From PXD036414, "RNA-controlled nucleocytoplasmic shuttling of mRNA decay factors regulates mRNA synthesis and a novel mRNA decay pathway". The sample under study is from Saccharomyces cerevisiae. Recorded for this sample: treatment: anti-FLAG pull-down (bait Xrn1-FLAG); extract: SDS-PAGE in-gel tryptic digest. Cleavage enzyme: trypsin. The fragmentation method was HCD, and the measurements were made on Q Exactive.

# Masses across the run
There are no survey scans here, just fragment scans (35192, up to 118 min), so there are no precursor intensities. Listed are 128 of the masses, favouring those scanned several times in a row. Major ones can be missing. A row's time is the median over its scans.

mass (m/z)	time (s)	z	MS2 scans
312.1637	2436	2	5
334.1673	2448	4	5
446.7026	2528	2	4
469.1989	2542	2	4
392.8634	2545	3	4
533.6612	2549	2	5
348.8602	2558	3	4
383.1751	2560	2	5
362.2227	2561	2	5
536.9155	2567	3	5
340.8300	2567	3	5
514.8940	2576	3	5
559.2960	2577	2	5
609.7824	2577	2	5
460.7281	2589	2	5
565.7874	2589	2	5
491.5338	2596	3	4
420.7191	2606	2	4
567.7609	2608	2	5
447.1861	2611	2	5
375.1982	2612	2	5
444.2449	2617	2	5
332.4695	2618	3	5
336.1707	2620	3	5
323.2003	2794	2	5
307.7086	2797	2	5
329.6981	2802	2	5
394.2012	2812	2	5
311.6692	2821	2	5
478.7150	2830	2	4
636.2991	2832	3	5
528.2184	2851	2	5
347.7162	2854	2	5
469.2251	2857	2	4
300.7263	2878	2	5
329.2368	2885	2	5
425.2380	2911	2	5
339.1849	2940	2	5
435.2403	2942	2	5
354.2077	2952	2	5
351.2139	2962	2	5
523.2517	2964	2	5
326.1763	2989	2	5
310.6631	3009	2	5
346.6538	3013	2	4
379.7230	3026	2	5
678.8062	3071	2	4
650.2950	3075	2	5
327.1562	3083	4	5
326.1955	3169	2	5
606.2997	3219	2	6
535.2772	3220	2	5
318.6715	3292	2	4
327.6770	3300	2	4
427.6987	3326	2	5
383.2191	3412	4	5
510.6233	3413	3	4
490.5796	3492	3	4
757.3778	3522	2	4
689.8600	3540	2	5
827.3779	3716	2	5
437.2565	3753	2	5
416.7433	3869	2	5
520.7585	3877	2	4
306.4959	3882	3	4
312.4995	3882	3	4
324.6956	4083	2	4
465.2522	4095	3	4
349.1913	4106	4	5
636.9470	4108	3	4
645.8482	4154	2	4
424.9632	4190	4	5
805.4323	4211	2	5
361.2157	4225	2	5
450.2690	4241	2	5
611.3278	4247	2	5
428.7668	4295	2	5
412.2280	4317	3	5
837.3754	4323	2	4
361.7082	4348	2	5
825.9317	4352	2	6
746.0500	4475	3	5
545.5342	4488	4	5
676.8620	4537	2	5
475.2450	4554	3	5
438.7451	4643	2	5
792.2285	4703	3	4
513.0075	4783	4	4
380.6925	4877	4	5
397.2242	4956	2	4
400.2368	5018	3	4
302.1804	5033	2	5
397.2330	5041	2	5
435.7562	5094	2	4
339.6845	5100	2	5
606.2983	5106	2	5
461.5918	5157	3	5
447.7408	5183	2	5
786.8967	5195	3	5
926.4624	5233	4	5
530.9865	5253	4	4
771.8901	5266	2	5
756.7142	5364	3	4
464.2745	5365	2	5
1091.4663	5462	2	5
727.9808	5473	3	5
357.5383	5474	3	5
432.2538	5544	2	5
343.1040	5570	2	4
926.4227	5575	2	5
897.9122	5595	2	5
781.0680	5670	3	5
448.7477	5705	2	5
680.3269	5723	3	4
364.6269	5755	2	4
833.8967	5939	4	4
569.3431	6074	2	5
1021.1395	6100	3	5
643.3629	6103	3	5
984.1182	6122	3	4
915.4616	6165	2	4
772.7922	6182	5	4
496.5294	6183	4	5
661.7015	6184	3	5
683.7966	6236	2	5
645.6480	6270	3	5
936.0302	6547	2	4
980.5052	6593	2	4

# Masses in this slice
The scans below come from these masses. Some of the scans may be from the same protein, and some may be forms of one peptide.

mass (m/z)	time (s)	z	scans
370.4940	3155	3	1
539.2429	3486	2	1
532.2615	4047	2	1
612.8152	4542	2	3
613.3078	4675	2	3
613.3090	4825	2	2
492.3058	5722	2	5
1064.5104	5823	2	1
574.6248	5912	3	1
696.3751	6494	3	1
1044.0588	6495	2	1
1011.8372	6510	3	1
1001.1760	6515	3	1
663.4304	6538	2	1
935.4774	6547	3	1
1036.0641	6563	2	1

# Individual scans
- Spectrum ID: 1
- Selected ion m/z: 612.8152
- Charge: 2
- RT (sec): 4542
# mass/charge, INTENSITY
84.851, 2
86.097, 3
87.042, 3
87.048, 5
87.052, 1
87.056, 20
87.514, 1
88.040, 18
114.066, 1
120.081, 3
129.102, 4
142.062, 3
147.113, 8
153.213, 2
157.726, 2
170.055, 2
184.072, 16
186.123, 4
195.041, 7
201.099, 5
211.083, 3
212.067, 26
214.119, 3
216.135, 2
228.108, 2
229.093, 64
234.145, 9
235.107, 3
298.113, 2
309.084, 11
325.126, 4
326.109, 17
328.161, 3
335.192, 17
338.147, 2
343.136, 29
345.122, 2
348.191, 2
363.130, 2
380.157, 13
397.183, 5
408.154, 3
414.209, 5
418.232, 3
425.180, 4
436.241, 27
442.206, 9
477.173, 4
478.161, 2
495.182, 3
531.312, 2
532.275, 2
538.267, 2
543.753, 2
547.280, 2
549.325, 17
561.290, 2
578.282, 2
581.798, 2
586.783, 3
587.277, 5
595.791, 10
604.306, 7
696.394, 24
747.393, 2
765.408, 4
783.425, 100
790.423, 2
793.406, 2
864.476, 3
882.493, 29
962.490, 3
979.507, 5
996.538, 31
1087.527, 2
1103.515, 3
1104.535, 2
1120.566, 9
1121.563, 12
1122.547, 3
Labelled peaks: 147.113 y1, 234.145 y2, 335.192 y3, 436.241 y4, 549.325 y5, 696.394 y6, 783.425 y7, 882.493 y8, 996.538 y9, 229.093 b2, 343.136 b3, 442.206 b4, 129.102 y1-H2O, 216.135 y2-H2O, 418.232 y4-H2O, 531.312 y5-H2O, 765.408 y7-H2O, 864.476 y8-H2O, 979.507 y9-NH3, 547.280 y10-NH3++, 211.083 b2-H2O, 212.067 b2-NH3, 325.126 b3-H2O, 326.109 b3-NH3, 425.180 b4-NH3, 87.056 a1, 201.099 a2, 414.209 a4, 604.306 precursor-NH3++, 186.123 NV-CO internal, 214.119 NV internal, 235.107 SF internal, 328.161 NNV internal, 348.191 SFL internal, 86.097 L/I immonium, 120.081 F immonium
Call: NNNVSFLTTSK
Conf.: 99%
Alternative assignments: -
Protein: Deadenylation-dependent mRNA-decapping factor PAT1 (PAT1, P25644)

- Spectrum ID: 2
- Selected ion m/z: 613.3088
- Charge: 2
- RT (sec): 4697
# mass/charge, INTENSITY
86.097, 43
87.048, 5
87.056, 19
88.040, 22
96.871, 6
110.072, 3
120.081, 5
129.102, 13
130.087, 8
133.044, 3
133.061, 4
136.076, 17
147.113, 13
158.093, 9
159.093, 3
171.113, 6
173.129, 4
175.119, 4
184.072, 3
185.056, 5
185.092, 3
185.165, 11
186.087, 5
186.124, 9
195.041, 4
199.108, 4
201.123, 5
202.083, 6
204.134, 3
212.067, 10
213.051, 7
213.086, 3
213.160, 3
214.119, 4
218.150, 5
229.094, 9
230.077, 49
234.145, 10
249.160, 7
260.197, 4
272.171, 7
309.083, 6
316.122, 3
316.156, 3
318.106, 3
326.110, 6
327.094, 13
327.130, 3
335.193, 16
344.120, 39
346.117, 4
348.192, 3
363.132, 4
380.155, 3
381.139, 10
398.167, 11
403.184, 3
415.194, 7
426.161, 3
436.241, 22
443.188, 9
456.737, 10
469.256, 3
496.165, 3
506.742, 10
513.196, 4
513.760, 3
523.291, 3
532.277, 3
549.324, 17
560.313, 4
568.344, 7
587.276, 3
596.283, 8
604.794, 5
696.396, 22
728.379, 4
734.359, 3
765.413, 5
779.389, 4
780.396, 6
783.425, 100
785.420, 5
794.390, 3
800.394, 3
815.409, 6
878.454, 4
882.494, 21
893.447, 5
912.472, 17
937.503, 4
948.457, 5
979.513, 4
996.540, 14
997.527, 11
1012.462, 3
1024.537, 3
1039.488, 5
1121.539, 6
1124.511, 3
Against scan 1, this peptide measures about 0.99 Da heavier. Shared peaks include scan 1's y2, y3, y4, y5, y6, y7, y8 and y9. Moved by the same mass: scan 1's b2 to 230.077, b3 to 344.120, b4 to 443.188.
Labelled peaks: 147.113 y1, 234.145 y2, 335.193 y3, 436.241 y4, 549.324 y5, 696.396 y6, 783.425 y7, 882.494 y8, 996.540 y9, 230.077 b2, 344.120 b3, 443.188 b4, 129.102 y1-H2O, 130.087 y1-NH3, 765.413 y7-H2O, 979.513 y9-NH3, 212.067 b2-H2O, 213.051 b2-NH3, 326.110 b3-H2O, 327.094 b3-NH3, 426.161 b4-NH3, 513.196 b5-NH3, 87.056 a1, 202.083 a2, 316.122 a3, 415.194 a4, 604.794 precursor-NH3++, 186.124 NV-CO internal, 214.119 NV internal, 348.192 SFL internal, 86.097 L/I immonium, 120.081 F immonium
Call: NN[Deamidated]NVSFLTTSK
Conf.: 60%
Alternative assignments: N[Deamidated]NNVSFLTTSK, 35%
Positional isomers that this scan does not fully resolve.
Protein: Deadenylation-dependent mRNA-decapping factor PAT1 (PAT1, P25644)

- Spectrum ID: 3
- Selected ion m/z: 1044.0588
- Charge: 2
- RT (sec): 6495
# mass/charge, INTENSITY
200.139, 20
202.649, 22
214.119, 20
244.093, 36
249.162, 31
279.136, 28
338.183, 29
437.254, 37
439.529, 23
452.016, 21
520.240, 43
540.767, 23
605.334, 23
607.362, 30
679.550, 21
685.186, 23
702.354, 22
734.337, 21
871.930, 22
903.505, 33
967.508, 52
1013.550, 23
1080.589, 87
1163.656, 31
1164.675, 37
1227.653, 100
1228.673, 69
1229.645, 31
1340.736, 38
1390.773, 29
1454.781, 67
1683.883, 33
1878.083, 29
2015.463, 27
Labelled peaks: 338.183 y2, 437.254 y3, 607.362 y5, 967.508 y8, 1080.589 y9, 1227.653 y10, 1340.736 y11, 1454.781 y12, 520.240 b4, 903.505 y8-CH4SO, 1163.656 y10-CH4SO, 249.162 a2, 214.119 NV internal, 244.093 QD internal
Call: LYQDLNLFLNVM[Oxidation]GLVYR
Conf.: 99%
Alternative assignments: -
Protein: Deadenylation-dependent mRNA-decapping factor PAT1 (PAT1, P25644)

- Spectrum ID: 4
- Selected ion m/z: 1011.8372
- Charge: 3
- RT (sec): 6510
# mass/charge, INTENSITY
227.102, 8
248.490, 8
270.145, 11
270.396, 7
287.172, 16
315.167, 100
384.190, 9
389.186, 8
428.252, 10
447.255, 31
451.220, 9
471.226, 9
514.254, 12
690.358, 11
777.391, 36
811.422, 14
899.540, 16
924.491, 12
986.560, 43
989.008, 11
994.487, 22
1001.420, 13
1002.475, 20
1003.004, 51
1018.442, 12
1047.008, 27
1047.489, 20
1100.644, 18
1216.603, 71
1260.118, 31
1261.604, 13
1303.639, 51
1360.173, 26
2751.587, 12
Labelled peaks: 811.422 y7, 1047.008 y17++, 1216.603 y20++, 1260.118 y21++, 1303.639 y22++, 1360.173 y23++, 315.167 b3, 428.252 b4, 994.487 y16-H2O++, 287.172 a3, 227.102 PE internal
Call: SNILSSPEISTW[Dioxidation]NEIYDKLFTSLESK
Conf.: 35%
Alternative assignments: -
Protein: Deadenylation-dependent mRNA-decapping factor PAT1 (PAT1, P25644), if the peptide is right

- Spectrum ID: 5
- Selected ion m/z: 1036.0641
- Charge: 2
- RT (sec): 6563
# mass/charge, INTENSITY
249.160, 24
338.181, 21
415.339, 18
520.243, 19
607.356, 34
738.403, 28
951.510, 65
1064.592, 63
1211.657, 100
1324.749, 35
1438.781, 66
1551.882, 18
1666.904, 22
Compared with scan 3, the neutral mass is about 15.99 Da lighter. Shared peaks include that scan's b4, y2 and y5. Shifted by that mass: that scan's y8 to 951.510, y9 to 1064.592, y10 to 1211.657, y11 to 1324.749, y12 to 1438.781.
Labelled peaks: 338.181 y2, 607.356 y5, 738.403 y6, 951.510 y8, 1064.592 y9, 1211.657 y10, 1324.749 y11, 1438.781 y12, 1551.882 y13, 1666.904 y14, 520.243 b4, 249.160 a2
Call: LYQDLNLFLNVMGLVYR
Conf.: 90%
Alternative assignments: -
Protein: Deadenylation-dependent mRNA-decapping factor PAT1 (PAT1, P25644)

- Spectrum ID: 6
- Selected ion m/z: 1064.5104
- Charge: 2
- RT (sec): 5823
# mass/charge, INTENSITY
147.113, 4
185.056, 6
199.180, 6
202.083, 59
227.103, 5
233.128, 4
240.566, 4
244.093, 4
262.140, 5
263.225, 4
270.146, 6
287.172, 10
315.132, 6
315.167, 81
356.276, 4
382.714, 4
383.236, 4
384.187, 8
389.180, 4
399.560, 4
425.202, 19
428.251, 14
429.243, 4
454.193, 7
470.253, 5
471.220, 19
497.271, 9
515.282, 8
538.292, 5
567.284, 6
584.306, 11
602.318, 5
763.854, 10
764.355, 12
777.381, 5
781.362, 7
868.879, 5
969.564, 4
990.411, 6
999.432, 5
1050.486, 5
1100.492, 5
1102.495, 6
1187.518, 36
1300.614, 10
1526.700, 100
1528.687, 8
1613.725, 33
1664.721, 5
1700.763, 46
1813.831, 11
Labelled peaks: 147.113 y1, 262.140 y2, 425.202 y3, 538.292 y4, 781.362 y6, 999.432 y7, 1100.492 y8, 1187.518 y9, 1300.614 y10, 1526.700 y12, 763.854 y12++, 1613.725 y13, 1700.763 y14, 1813.831 y15, 202.083 b2, 315.167 b3, 428.251 b4, 515.282 b5, 602.318 b6, 764.355 y6-NH3, 185.056 b2-NH3, 497.271 b5-H2O, 584.306 b6-H2O, 287.172 a3, 227.103 PE internal, 244.093 NE internal
Call: SNILSSPEISTW[Dioxidation]NEIYDK
Conf.: 90%
Alternative assignments: -
Protein: Deadenylation-dependent mRNA-decapping factor PAT1 (PAT1, P25644)

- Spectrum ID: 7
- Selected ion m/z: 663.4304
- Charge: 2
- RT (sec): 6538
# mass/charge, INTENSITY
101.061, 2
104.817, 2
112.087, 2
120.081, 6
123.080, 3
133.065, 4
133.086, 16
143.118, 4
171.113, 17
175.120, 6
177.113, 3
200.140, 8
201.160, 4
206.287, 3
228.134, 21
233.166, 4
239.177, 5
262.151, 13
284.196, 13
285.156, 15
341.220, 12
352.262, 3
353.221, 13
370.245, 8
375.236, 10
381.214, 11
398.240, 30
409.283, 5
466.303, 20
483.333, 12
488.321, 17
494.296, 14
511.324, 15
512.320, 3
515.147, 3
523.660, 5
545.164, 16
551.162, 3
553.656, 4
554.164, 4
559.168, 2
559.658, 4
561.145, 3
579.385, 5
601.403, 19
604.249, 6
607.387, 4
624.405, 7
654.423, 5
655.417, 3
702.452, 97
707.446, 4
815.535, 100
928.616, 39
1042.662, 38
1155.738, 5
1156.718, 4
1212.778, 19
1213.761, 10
Labelled peaks: 175.120 y1, 262.151 y2, 375.236 y3, 488.321 y4, 601.403 y5, 702.452 y6, 815.535 y7, 928.616 y8, 1042.662 y9, 1155.738 y10, 1212.778 y11, 171.113 b2, 284.196 b3, 398.240 b4, 511.324 b5, 624.405 b6, 381.214 b4-NH3, 494.296 b5-NH3, 607.387 b6-NH3, 707.446 b7-H2O, 143.118 a2, 370.245 a4, 483.333 a5, 654.423 precursor-H2O++, 200.140 LN-CO internal, 228.134 LN internal, 285.156 GLN internal, 341.220 LNL internal, 112.087 R-NH3 immonium
Call: IGLNLITILISR
Conf.: 99%
Alternative assignments: -
Protein: Deadenylation-dependent mRNA-decapping factor PAT1 (PAT1, P25644)

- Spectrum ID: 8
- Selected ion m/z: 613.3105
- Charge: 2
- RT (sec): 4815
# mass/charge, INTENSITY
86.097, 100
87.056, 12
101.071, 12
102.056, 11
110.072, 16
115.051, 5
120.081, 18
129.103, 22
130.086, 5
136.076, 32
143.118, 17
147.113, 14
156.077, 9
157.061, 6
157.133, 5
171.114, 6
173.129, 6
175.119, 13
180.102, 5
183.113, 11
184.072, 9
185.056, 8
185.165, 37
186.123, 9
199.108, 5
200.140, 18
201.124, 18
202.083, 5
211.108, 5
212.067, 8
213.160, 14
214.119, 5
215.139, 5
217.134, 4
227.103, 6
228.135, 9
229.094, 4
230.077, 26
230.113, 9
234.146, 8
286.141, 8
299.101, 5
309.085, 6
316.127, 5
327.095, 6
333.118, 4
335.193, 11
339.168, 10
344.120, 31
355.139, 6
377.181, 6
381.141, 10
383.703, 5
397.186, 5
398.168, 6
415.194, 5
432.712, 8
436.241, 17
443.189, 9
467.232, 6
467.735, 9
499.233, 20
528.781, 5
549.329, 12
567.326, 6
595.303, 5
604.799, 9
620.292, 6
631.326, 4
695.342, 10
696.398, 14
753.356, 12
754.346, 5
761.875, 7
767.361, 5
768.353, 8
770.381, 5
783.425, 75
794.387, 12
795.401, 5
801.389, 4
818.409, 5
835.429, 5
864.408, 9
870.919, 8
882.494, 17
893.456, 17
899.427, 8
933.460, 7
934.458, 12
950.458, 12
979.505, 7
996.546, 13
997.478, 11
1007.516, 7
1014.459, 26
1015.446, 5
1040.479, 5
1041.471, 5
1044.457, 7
Relative to scan 1, this peptide measures about 0.99 Da heavier. The peaks in common include scan 1's y2, y3, y4, y5, y6, y7, y8 and y9. Moved by the same mass: scan 1's b2 to 230.077, b3 to 344.120, b4 to 443.189.
Labelled peaks: 147.113 y1, 234.146 y2, 335.193 y3, 436.241 y4, 549.329 y5, 696.398 y6, 783.425 y7, 882.494 y8, 996.546 y9, 230.077 b2, 344.120 b3, 443.189 b4, 129.103 y1-H2O, 130.086 y1-NH3, 383.703 y7-NH3++, 979.505 y9-NH3, 212.067 b2-H2O, 327.095 b3-NH3, 202.083 a2, 316.127 a3, 415.194 a4, 604.799 precursor-NH3++, 86.097 L/I immonium, 87.056 N immonium, 120.081 F immonium
Call: N[Deamidated]NNVSFLTTSK
Conf.: 50%
Alternative assignments: NN[Deamidated]NVSFLTTSK, 40%
Positional isomers that this scan does not fully resolve.
Protein: Deadenylation-dependent mRNA-decapping factor PAT1 (PAT1, P25644)

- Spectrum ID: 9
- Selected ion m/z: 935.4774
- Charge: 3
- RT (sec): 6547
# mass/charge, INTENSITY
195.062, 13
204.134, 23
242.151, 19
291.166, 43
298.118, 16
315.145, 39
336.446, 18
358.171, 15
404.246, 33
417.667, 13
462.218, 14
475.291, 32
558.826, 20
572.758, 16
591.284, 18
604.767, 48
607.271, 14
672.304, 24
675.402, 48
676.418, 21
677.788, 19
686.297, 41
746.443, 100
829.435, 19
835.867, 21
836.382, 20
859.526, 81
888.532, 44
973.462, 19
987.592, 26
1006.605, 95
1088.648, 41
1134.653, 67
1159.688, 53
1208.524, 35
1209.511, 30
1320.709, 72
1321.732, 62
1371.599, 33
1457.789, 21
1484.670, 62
Labelled peaks: 204.134 y2, 291.166 y3, 404.246 y4, 475.291 y5, 675.402 y7, 746.443 y8, 859.526 y9, 1006.605 y10, 1134.653 y11, 1320.709 y12, 242.151 b2, 1208.524 b10, 604.767 b10++, 1371.599 b11, 686.297 b11++, 1484.670 b12, 835.867 b13++, 973.462 b15++, 558.826 y11-H2O++, 677.788 b11-NH3++, 315.145 WQ internal, 358.171 NDK internal
Call: LQNDKFM[Oxidation]DEAYIWQFLASLALSGK
Conf.: 90%
Alternative assignments: -
Protein: Deadenylation-dependent mRNA-decapping factor PAT1 (PAT1, P25644)
Probably co-isolated: IGPMEAIATVFPVTGLVR (2+), giving 888.532 y8, 987.592 y9, 1088.648 y10, 1159.688 y11

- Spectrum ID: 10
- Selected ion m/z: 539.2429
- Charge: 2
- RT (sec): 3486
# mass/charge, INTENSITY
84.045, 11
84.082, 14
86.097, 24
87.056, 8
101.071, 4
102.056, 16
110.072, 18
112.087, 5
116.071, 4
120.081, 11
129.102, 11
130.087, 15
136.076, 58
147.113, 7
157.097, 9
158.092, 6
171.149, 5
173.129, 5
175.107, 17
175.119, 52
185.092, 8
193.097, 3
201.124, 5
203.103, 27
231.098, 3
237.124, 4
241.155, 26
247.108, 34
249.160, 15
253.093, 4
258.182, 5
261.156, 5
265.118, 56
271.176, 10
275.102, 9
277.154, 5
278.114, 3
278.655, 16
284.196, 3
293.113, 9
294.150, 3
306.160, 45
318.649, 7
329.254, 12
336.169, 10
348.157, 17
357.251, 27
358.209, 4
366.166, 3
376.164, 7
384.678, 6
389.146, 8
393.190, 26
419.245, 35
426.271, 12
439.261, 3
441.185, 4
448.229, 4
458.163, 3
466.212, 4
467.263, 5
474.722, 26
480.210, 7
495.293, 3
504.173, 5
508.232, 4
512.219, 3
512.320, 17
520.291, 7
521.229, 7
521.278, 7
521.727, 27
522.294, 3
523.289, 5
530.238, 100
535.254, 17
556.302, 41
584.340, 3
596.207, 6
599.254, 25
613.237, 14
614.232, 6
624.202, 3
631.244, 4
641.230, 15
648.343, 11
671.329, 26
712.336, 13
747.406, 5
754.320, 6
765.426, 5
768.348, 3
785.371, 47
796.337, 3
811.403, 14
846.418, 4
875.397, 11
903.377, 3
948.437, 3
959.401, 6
Labelled peaks: 175.119 y1, 306.160 y2, 419.245 y3, 556.302 y4, 278.655 y4++, 671.329 y5, 336.169 y5++, 785.371 y6, 393.190 y6++, 948.437 y7, 474.722 y7++, 293.113 b2, 158.092 y1-NH3, 768.348 y6-NH3, 384.678 y6-NH3++, 466.212 y7-NH3++, 275.102 b2-H2O, 389.146 b3-H2O, 504.173 b4-H2O, 641.230 b5-H2O, 754.320 b6-H2O, 102.056 a1, 265.118 a2, 530.238 precursor-H2O++, 253.093 DH internal, 278.114 YN internal, 84.045 E-H2O immonium, 86.097 L/I immonium, 87.056 N immonium, 110.072 H immonium, 112.087 R-NH3 immonium, 136.076 Y immonium
Call: EYNDHIMR
Conf.: 99%
Alternative assignments: -
Protein: Deadenylation-dependent mRNA-decapping factor PAT1 (PAT1, P25644)

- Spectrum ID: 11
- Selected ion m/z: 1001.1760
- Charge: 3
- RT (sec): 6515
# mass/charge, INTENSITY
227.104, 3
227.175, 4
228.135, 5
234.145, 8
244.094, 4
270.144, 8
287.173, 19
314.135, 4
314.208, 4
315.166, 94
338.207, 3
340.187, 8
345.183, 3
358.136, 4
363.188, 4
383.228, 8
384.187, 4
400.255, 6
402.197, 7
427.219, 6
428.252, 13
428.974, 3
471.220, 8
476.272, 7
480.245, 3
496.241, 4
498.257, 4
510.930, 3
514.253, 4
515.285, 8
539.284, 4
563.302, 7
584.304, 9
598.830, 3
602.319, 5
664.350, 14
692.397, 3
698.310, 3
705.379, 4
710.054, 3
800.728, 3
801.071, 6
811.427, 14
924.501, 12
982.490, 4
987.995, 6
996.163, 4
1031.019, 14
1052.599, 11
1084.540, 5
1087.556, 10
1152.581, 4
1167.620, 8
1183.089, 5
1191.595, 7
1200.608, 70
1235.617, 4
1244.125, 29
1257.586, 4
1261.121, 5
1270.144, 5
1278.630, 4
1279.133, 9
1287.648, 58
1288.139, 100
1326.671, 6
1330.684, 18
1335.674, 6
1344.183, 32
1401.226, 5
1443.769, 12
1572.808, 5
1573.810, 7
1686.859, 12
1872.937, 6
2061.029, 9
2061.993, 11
Against scan 6, this peptide measures about 873.50 Da heavier. Recurring here: that scan's b3, b4, b5 and b6. Moved by the same mass, divided by the ion's charge: that scan's y7 to 1872.937 (y15 here), y9 to 2061.029 (y17 here), y12++ to 1200.608 (y20++ here).
Labelled peaks: 234.145 y2, 363.188 y3, 476.272 y4, 563.302 y5, 664.350 y6, 811.427 y7, 924.501 y8, 1052.599 y9, 1167.620 y10, 1330.684 y11, 1443.769 y12, 1572.808 y13, 1686.859 y14, 1872.937 y15, 2061.029 y17, 1031.019 y17++, 1087.556 y18++, 1200.608 y20++, 1244.125 y21++, 1287.648 y22++, 1344.183 y23++, 315.166 b3, 428.252 b4, 515.285 b5, 602.319 b6, 345.183 y3-H2O, 1191.595 y20-H2O++, 1235.617 y21-NH3++, 1278.630 y22-H2O++, 1279.133 y22-NH3++, 1335.674 y23-NH3++, 498.257 b5-NH3, 584.304 b6-H2O, 287.173 a3, 400.255 a4, 227.104 PE internal, 227.175 IL internal, 228.135 NI internal, 244.094 NE internal, 314.135 SPE internal, 314.208 ILS internal, 340.187 PEI internal, 427.219 SPEI internal, 1288.139 y22++ isotope, 1573.810 y13 isotope
Call: SNILSSPEISTWNEIYDKLFTSLESK
Conf.: 99%
Alternative assignments: -
Protein: Deadenylation-dependent mRNA-decapping factor PAT1 (PAT1, P25644)

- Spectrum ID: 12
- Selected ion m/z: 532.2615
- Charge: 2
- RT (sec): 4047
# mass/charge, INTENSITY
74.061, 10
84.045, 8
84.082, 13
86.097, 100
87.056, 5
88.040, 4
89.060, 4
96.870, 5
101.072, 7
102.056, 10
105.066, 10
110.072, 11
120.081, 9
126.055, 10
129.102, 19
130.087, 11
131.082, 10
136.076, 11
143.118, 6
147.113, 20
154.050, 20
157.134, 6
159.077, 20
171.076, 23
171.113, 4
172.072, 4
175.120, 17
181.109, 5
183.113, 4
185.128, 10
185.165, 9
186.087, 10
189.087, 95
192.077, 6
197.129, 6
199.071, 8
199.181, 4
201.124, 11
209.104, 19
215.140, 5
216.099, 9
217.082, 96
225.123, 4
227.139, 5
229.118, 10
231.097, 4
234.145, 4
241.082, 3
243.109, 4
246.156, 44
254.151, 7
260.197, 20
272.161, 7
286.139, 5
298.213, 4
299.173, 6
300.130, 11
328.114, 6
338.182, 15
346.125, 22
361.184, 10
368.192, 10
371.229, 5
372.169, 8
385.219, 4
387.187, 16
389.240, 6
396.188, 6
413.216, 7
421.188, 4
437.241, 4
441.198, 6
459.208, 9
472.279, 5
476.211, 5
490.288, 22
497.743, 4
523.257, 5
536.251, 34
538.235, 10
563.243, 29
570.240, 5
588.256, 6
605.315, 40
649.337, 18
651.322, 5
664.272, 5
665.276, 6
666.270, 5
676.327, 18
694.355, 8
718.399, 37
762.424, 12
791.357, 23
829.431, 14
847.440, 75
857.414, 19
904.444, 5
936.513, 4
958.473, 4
Labelled peaks: 147.113 y1, 260.197 y2, 389.240 y3, 490.288 y4, 605.315 y5, 718.399 y6, 847.440 y7, 217.082 b2, 346.125 b3, 459.208 b4, 129.102 y1-H2O, 130.087 y1-NH3, 371.229 y3-H2O, 472.279 y4-H2O, 829.431 y7-H2O, 958.473 y8-H2O, 199.071 b2-H2O, 328.114 b3-H2O, 441.198 b4-H2O, 189.087 a2, 523.257 precursor-H2O++, 201.124 LD-CO internal, 229.118 LD internal, 231.097 TE internal, 74.061 T immonium, 84.045 E-H2O immonium, 84.082 K-NH3 immonium, 86.097 L/I immonium, 88.040 D immonium, 102.056 E immonium
Call: SQ[Deamidated]ELDTELK
Conf.: 98%
Alternative assignments: -
Protein: Deadenylation-dependent mRNA-decapping factor PAT1 (PAT1, P25644)

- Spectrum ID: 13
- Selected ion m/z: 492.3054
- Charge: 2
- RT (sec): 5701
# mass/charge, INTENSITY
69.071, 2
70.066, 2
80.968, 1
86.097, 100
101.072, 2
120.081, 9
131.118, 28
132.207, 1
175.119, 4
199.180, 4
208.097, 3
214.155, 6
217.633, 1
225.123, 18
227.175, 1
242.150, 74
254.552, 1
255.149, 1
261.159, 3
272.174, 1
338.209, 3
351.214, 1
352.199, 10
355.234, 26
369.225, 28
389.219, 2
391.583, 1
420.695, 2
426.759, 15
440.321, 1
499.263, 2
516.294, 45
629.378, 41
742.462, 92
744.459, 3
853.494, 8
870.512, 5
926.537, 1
Labelled peaks: 175.119 y1, 272.174 y2, 369.225 y3, 516.294 y4, 629.378 y5, 742.462 y6, 242.150 b2, 355.234 b3, 255.149 y2-NH3, 351.214 y3-H2O, 352.199 y3-NH3, 499.263 y4-NH3, 853.494 y7-NH3, 225.123 b2-NH3, 338.209 b3-NH3, 214.155 a2, 199.180 LI-CO internal, 227.175 LI internal, 261.159 IF internal, 70.066 P immonium, 86.097 L/I immonium, 101.072 Q immonium, 120.081 F immonium
Call: IQLIFPPR
Conf.: 99%
Alternative assignments: -
Protein: Deadenylation-dependent mRNA-decapping factor PAT1 (PAT1, P25644)

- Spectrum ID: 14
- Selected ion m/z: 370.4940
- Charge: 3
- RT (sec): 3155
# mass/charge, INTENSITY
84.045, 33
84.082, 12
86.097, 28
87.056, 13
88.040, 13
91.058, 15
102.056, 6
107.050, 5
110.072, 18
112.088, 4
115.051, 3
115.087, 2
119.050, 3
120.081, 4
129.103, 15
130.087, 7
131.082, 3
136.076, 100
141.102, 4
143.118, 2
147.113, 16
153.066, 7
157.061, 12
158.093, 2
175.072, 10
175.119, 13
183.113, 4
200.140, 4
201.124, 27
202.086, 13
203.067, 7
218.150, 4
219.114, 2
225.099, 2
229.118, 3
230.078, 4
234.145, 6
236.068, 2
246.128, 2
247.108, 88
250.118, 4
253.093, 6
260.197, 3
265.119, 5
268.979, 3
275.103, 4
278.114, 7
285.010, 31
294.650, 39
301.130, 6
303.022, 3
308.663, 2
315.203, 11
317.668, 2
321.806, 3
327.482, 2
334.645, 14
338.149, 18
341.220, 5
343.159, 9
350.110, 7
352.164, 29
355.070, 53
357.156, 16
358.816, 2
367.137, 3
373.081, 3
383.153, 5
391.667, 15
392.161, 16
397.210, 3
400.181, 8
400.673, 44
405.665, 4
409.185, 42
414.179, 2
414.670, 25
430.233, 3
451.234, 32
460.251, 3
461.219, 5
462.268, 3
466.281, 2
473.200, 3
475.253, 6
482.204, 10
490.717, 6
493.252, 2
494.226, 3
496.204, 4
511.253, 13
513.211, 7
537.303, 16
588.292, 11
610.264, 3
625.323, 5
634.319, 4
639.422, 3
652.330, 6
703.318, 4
Relative to scan 10, this peptide measures about 31.99 Da heavier. Recurring here: scan 10's y1. Moved by the same mass, divided by the ion's charge: scan 10's y2 to 338.149, y3 to 451.234, y4 to 588.292, y4++ to 294.650, y5 to 703.318.
Labelled peaks: 175.119 y1, 338.149 y2, 451.234 y3, 588.292 y4, 294.650 y4++, 703.318 y5, 352.164 y5++, 409.185 y6++, 490.717 y7++, 327.482 y7+++, 158.093 y1-NH3, 343.159 y5-H2O++, 400.181 y6-H2O++, 400.673 y6-NH3++, 482.204 y7-NH3++, 275.103 b2-H2O, 102.056 a1, 265.119 a2, 367.137 NDH internal, 414.179 HIM[Dioxidation] internal, 84.045 E-H2O immonium, 86.097 L/I immonium, 87.056 N immonium, 88.040 D immonium, 110.072 H immonium, 112.088 R-NH3 immonium, 136.076 Y immonium
Call: EYNDHIM[Dioxidation]R
Conf.: 90%
Alternative assignments: -
Protein: Deadenylation-dependent mRNA-decapping factor PAT1 (PAT1, P25644)

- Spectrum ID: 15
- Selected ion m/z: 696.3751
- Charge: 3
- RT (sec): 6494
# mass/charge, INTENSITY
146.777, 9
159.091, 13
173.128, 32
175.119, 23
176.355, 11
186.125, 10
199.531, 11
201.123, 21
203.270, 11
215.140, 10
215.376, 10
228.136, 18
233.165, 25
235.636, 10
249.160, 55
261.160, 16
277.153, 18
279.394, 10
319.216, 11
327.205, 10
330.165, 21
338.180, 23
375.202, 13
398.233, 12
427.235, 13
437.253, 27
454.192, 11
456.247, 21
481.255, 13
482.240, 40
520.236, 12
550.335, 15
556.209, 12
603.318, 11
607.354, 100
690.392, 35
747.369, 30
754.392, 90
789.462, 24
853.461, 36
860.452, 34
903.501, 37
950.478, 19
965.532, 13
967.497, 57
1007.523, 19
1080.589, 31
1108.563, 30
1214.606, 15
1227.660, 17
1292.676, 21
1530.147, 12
The same neutral mass as scan 3, at another charge and at about the same time. Recurring here: that scan's b4, y2, y3, y5, y8, y9 and y10.
Labelled peaks: 175.119 y1, 338.180 y2, 437.253 y3, 550.335 y4, 607.354 y5, 754.392 y6, 853.461 y7, 427.235 y7++, 967.497 y8, 1080.589 y9, 1227.660 y10, 277.153 b2, 520.236 b4, 747.369 b6, 860.452 b7, 1007.523 b8, 690.392 y6-CH4SO, 789.462 y7-CH4SO, 903.501 y8-CH4SO, 950.478 y8-NH3, 249.160 a2, 228.136 LN internal, 233.165 LF-CO internal, 261.160 LF internal, 327.205 LNV internal, 375.202 NLF internal, 456.247 DLNL internal
Call: LYQDLNLFLNVM[Oxidation]GLVYR
Conf.: 99%
Alternative assignments: -
Protein: Deadenylation-dependent mRNA-decapping factor PAT1 (PAT1, P25644)

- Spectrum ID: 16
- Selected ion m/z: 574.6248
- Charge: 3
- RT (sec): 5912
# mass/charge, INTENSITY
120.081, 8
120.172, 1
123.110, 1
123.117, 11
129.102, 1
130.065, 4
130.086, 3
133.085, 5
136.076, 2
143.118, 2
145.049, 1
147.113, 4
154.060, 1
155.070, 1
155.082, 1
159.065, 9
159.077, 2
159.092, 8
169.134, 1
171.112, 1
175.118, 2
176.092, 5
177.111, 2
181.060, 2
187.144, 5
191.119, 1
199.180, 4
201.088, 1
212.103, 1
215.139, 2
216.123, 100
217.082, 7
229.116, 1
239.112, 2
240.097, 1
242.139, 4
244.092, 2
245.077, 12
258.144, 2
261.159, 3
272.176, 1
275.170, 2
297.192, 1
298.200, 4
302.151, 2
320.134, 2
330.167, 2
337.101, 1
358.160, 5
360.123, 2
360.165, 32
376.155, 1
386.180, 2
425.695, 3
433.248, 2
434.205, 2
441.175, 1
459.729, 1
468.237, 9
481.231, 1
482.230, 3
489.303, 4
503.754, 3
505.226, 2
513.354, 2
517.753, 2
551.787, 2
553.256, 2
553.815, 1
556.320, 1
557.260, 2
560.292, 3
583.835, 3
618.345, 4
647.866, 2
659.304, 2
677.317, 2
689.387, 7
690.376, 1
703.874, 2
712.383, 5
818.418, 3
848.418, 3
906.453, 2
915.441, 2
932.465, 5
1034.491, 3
Labelled peaks: 147.113 y1, 275.170 y2, 489.303 y4, 618.345 y5, 689.387 y6, 818.418 y7, 932.465 y8, 245.077 b2, 358.160 b3, 505.226 b4, 677.317 b6, 129.102 y1-H2O, 130.086 y1-NH3, 258.144 y2-NH3, 915.441 y8-NH3, 659.304 b6-H2O, 217.082 a2, 330.167 a3, 120.081 F immonium
Call: DEIFATINEAETLQK
Conf.: 99%
Alternative assignments: -
Protein: Deadenylation-dependent mRNA-decapping factor PAT1 (PAT1, P25644)

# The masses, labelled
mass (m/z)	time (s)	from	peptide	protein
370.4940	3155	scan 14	EYNDHIM[Dioxidation]R	PAT1
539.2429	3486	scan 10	EYNDHIMR	PAT1
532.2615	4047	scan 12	SQ[Deamidated]ELDTELK	PAT1
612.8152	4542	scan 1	NNNVSFLTTSK	PAT1
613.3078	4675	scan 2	NN[Deamidated]NVSFLTTSK (site uncertain)	PAT1
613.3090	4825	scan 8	N[Deamidated]NNVSFLTTSK (site uncertain)	PAT1
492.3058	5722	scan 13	IQLIFPPR	PAT1
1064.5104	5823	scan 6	SNILSSPEISTW[Dioxidation]NEIYDK	PAT1
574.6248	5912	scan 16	DEIFATINEAETLQK	PAT1
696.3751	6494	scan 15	LYQDLNLFLNVM[Oxidation]GLVYR	PAT1
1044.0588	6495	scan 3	LYQDLNLFLNVM[Oxidation]GLVYR	PAT1
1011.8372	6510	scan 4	SNILSSPEISTW[Dioxidation]NEIYDKLFTSLESK (only a guess)	PAT1, if the peptide is right
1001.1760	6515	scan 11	SNILSSPEISTWNEIYDKLFTSLESK	PAT1
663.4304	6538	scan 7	IGLNLITILISR	PAT1
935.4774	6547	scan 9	LQNDKFM[Oxidation]DEAYIWQFLASLALSGK	PAT1
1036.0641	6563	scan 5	LYQDLNLFLNVMGLVYR	PAT1

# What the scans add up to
- Scans 1, 2, 3, 5, 6, 7, 8, 9, 10, 11, 12, 13, 14, 15 and 16: 10 peptides of Deadenylation-dependent mRNA-decapping factor PAT1 (PAT1, P25644). These scans cover residues 618-640, 651-716, 729-743, 755-763 and 772-788 of its 796 residues. Scan 4 may belong here too.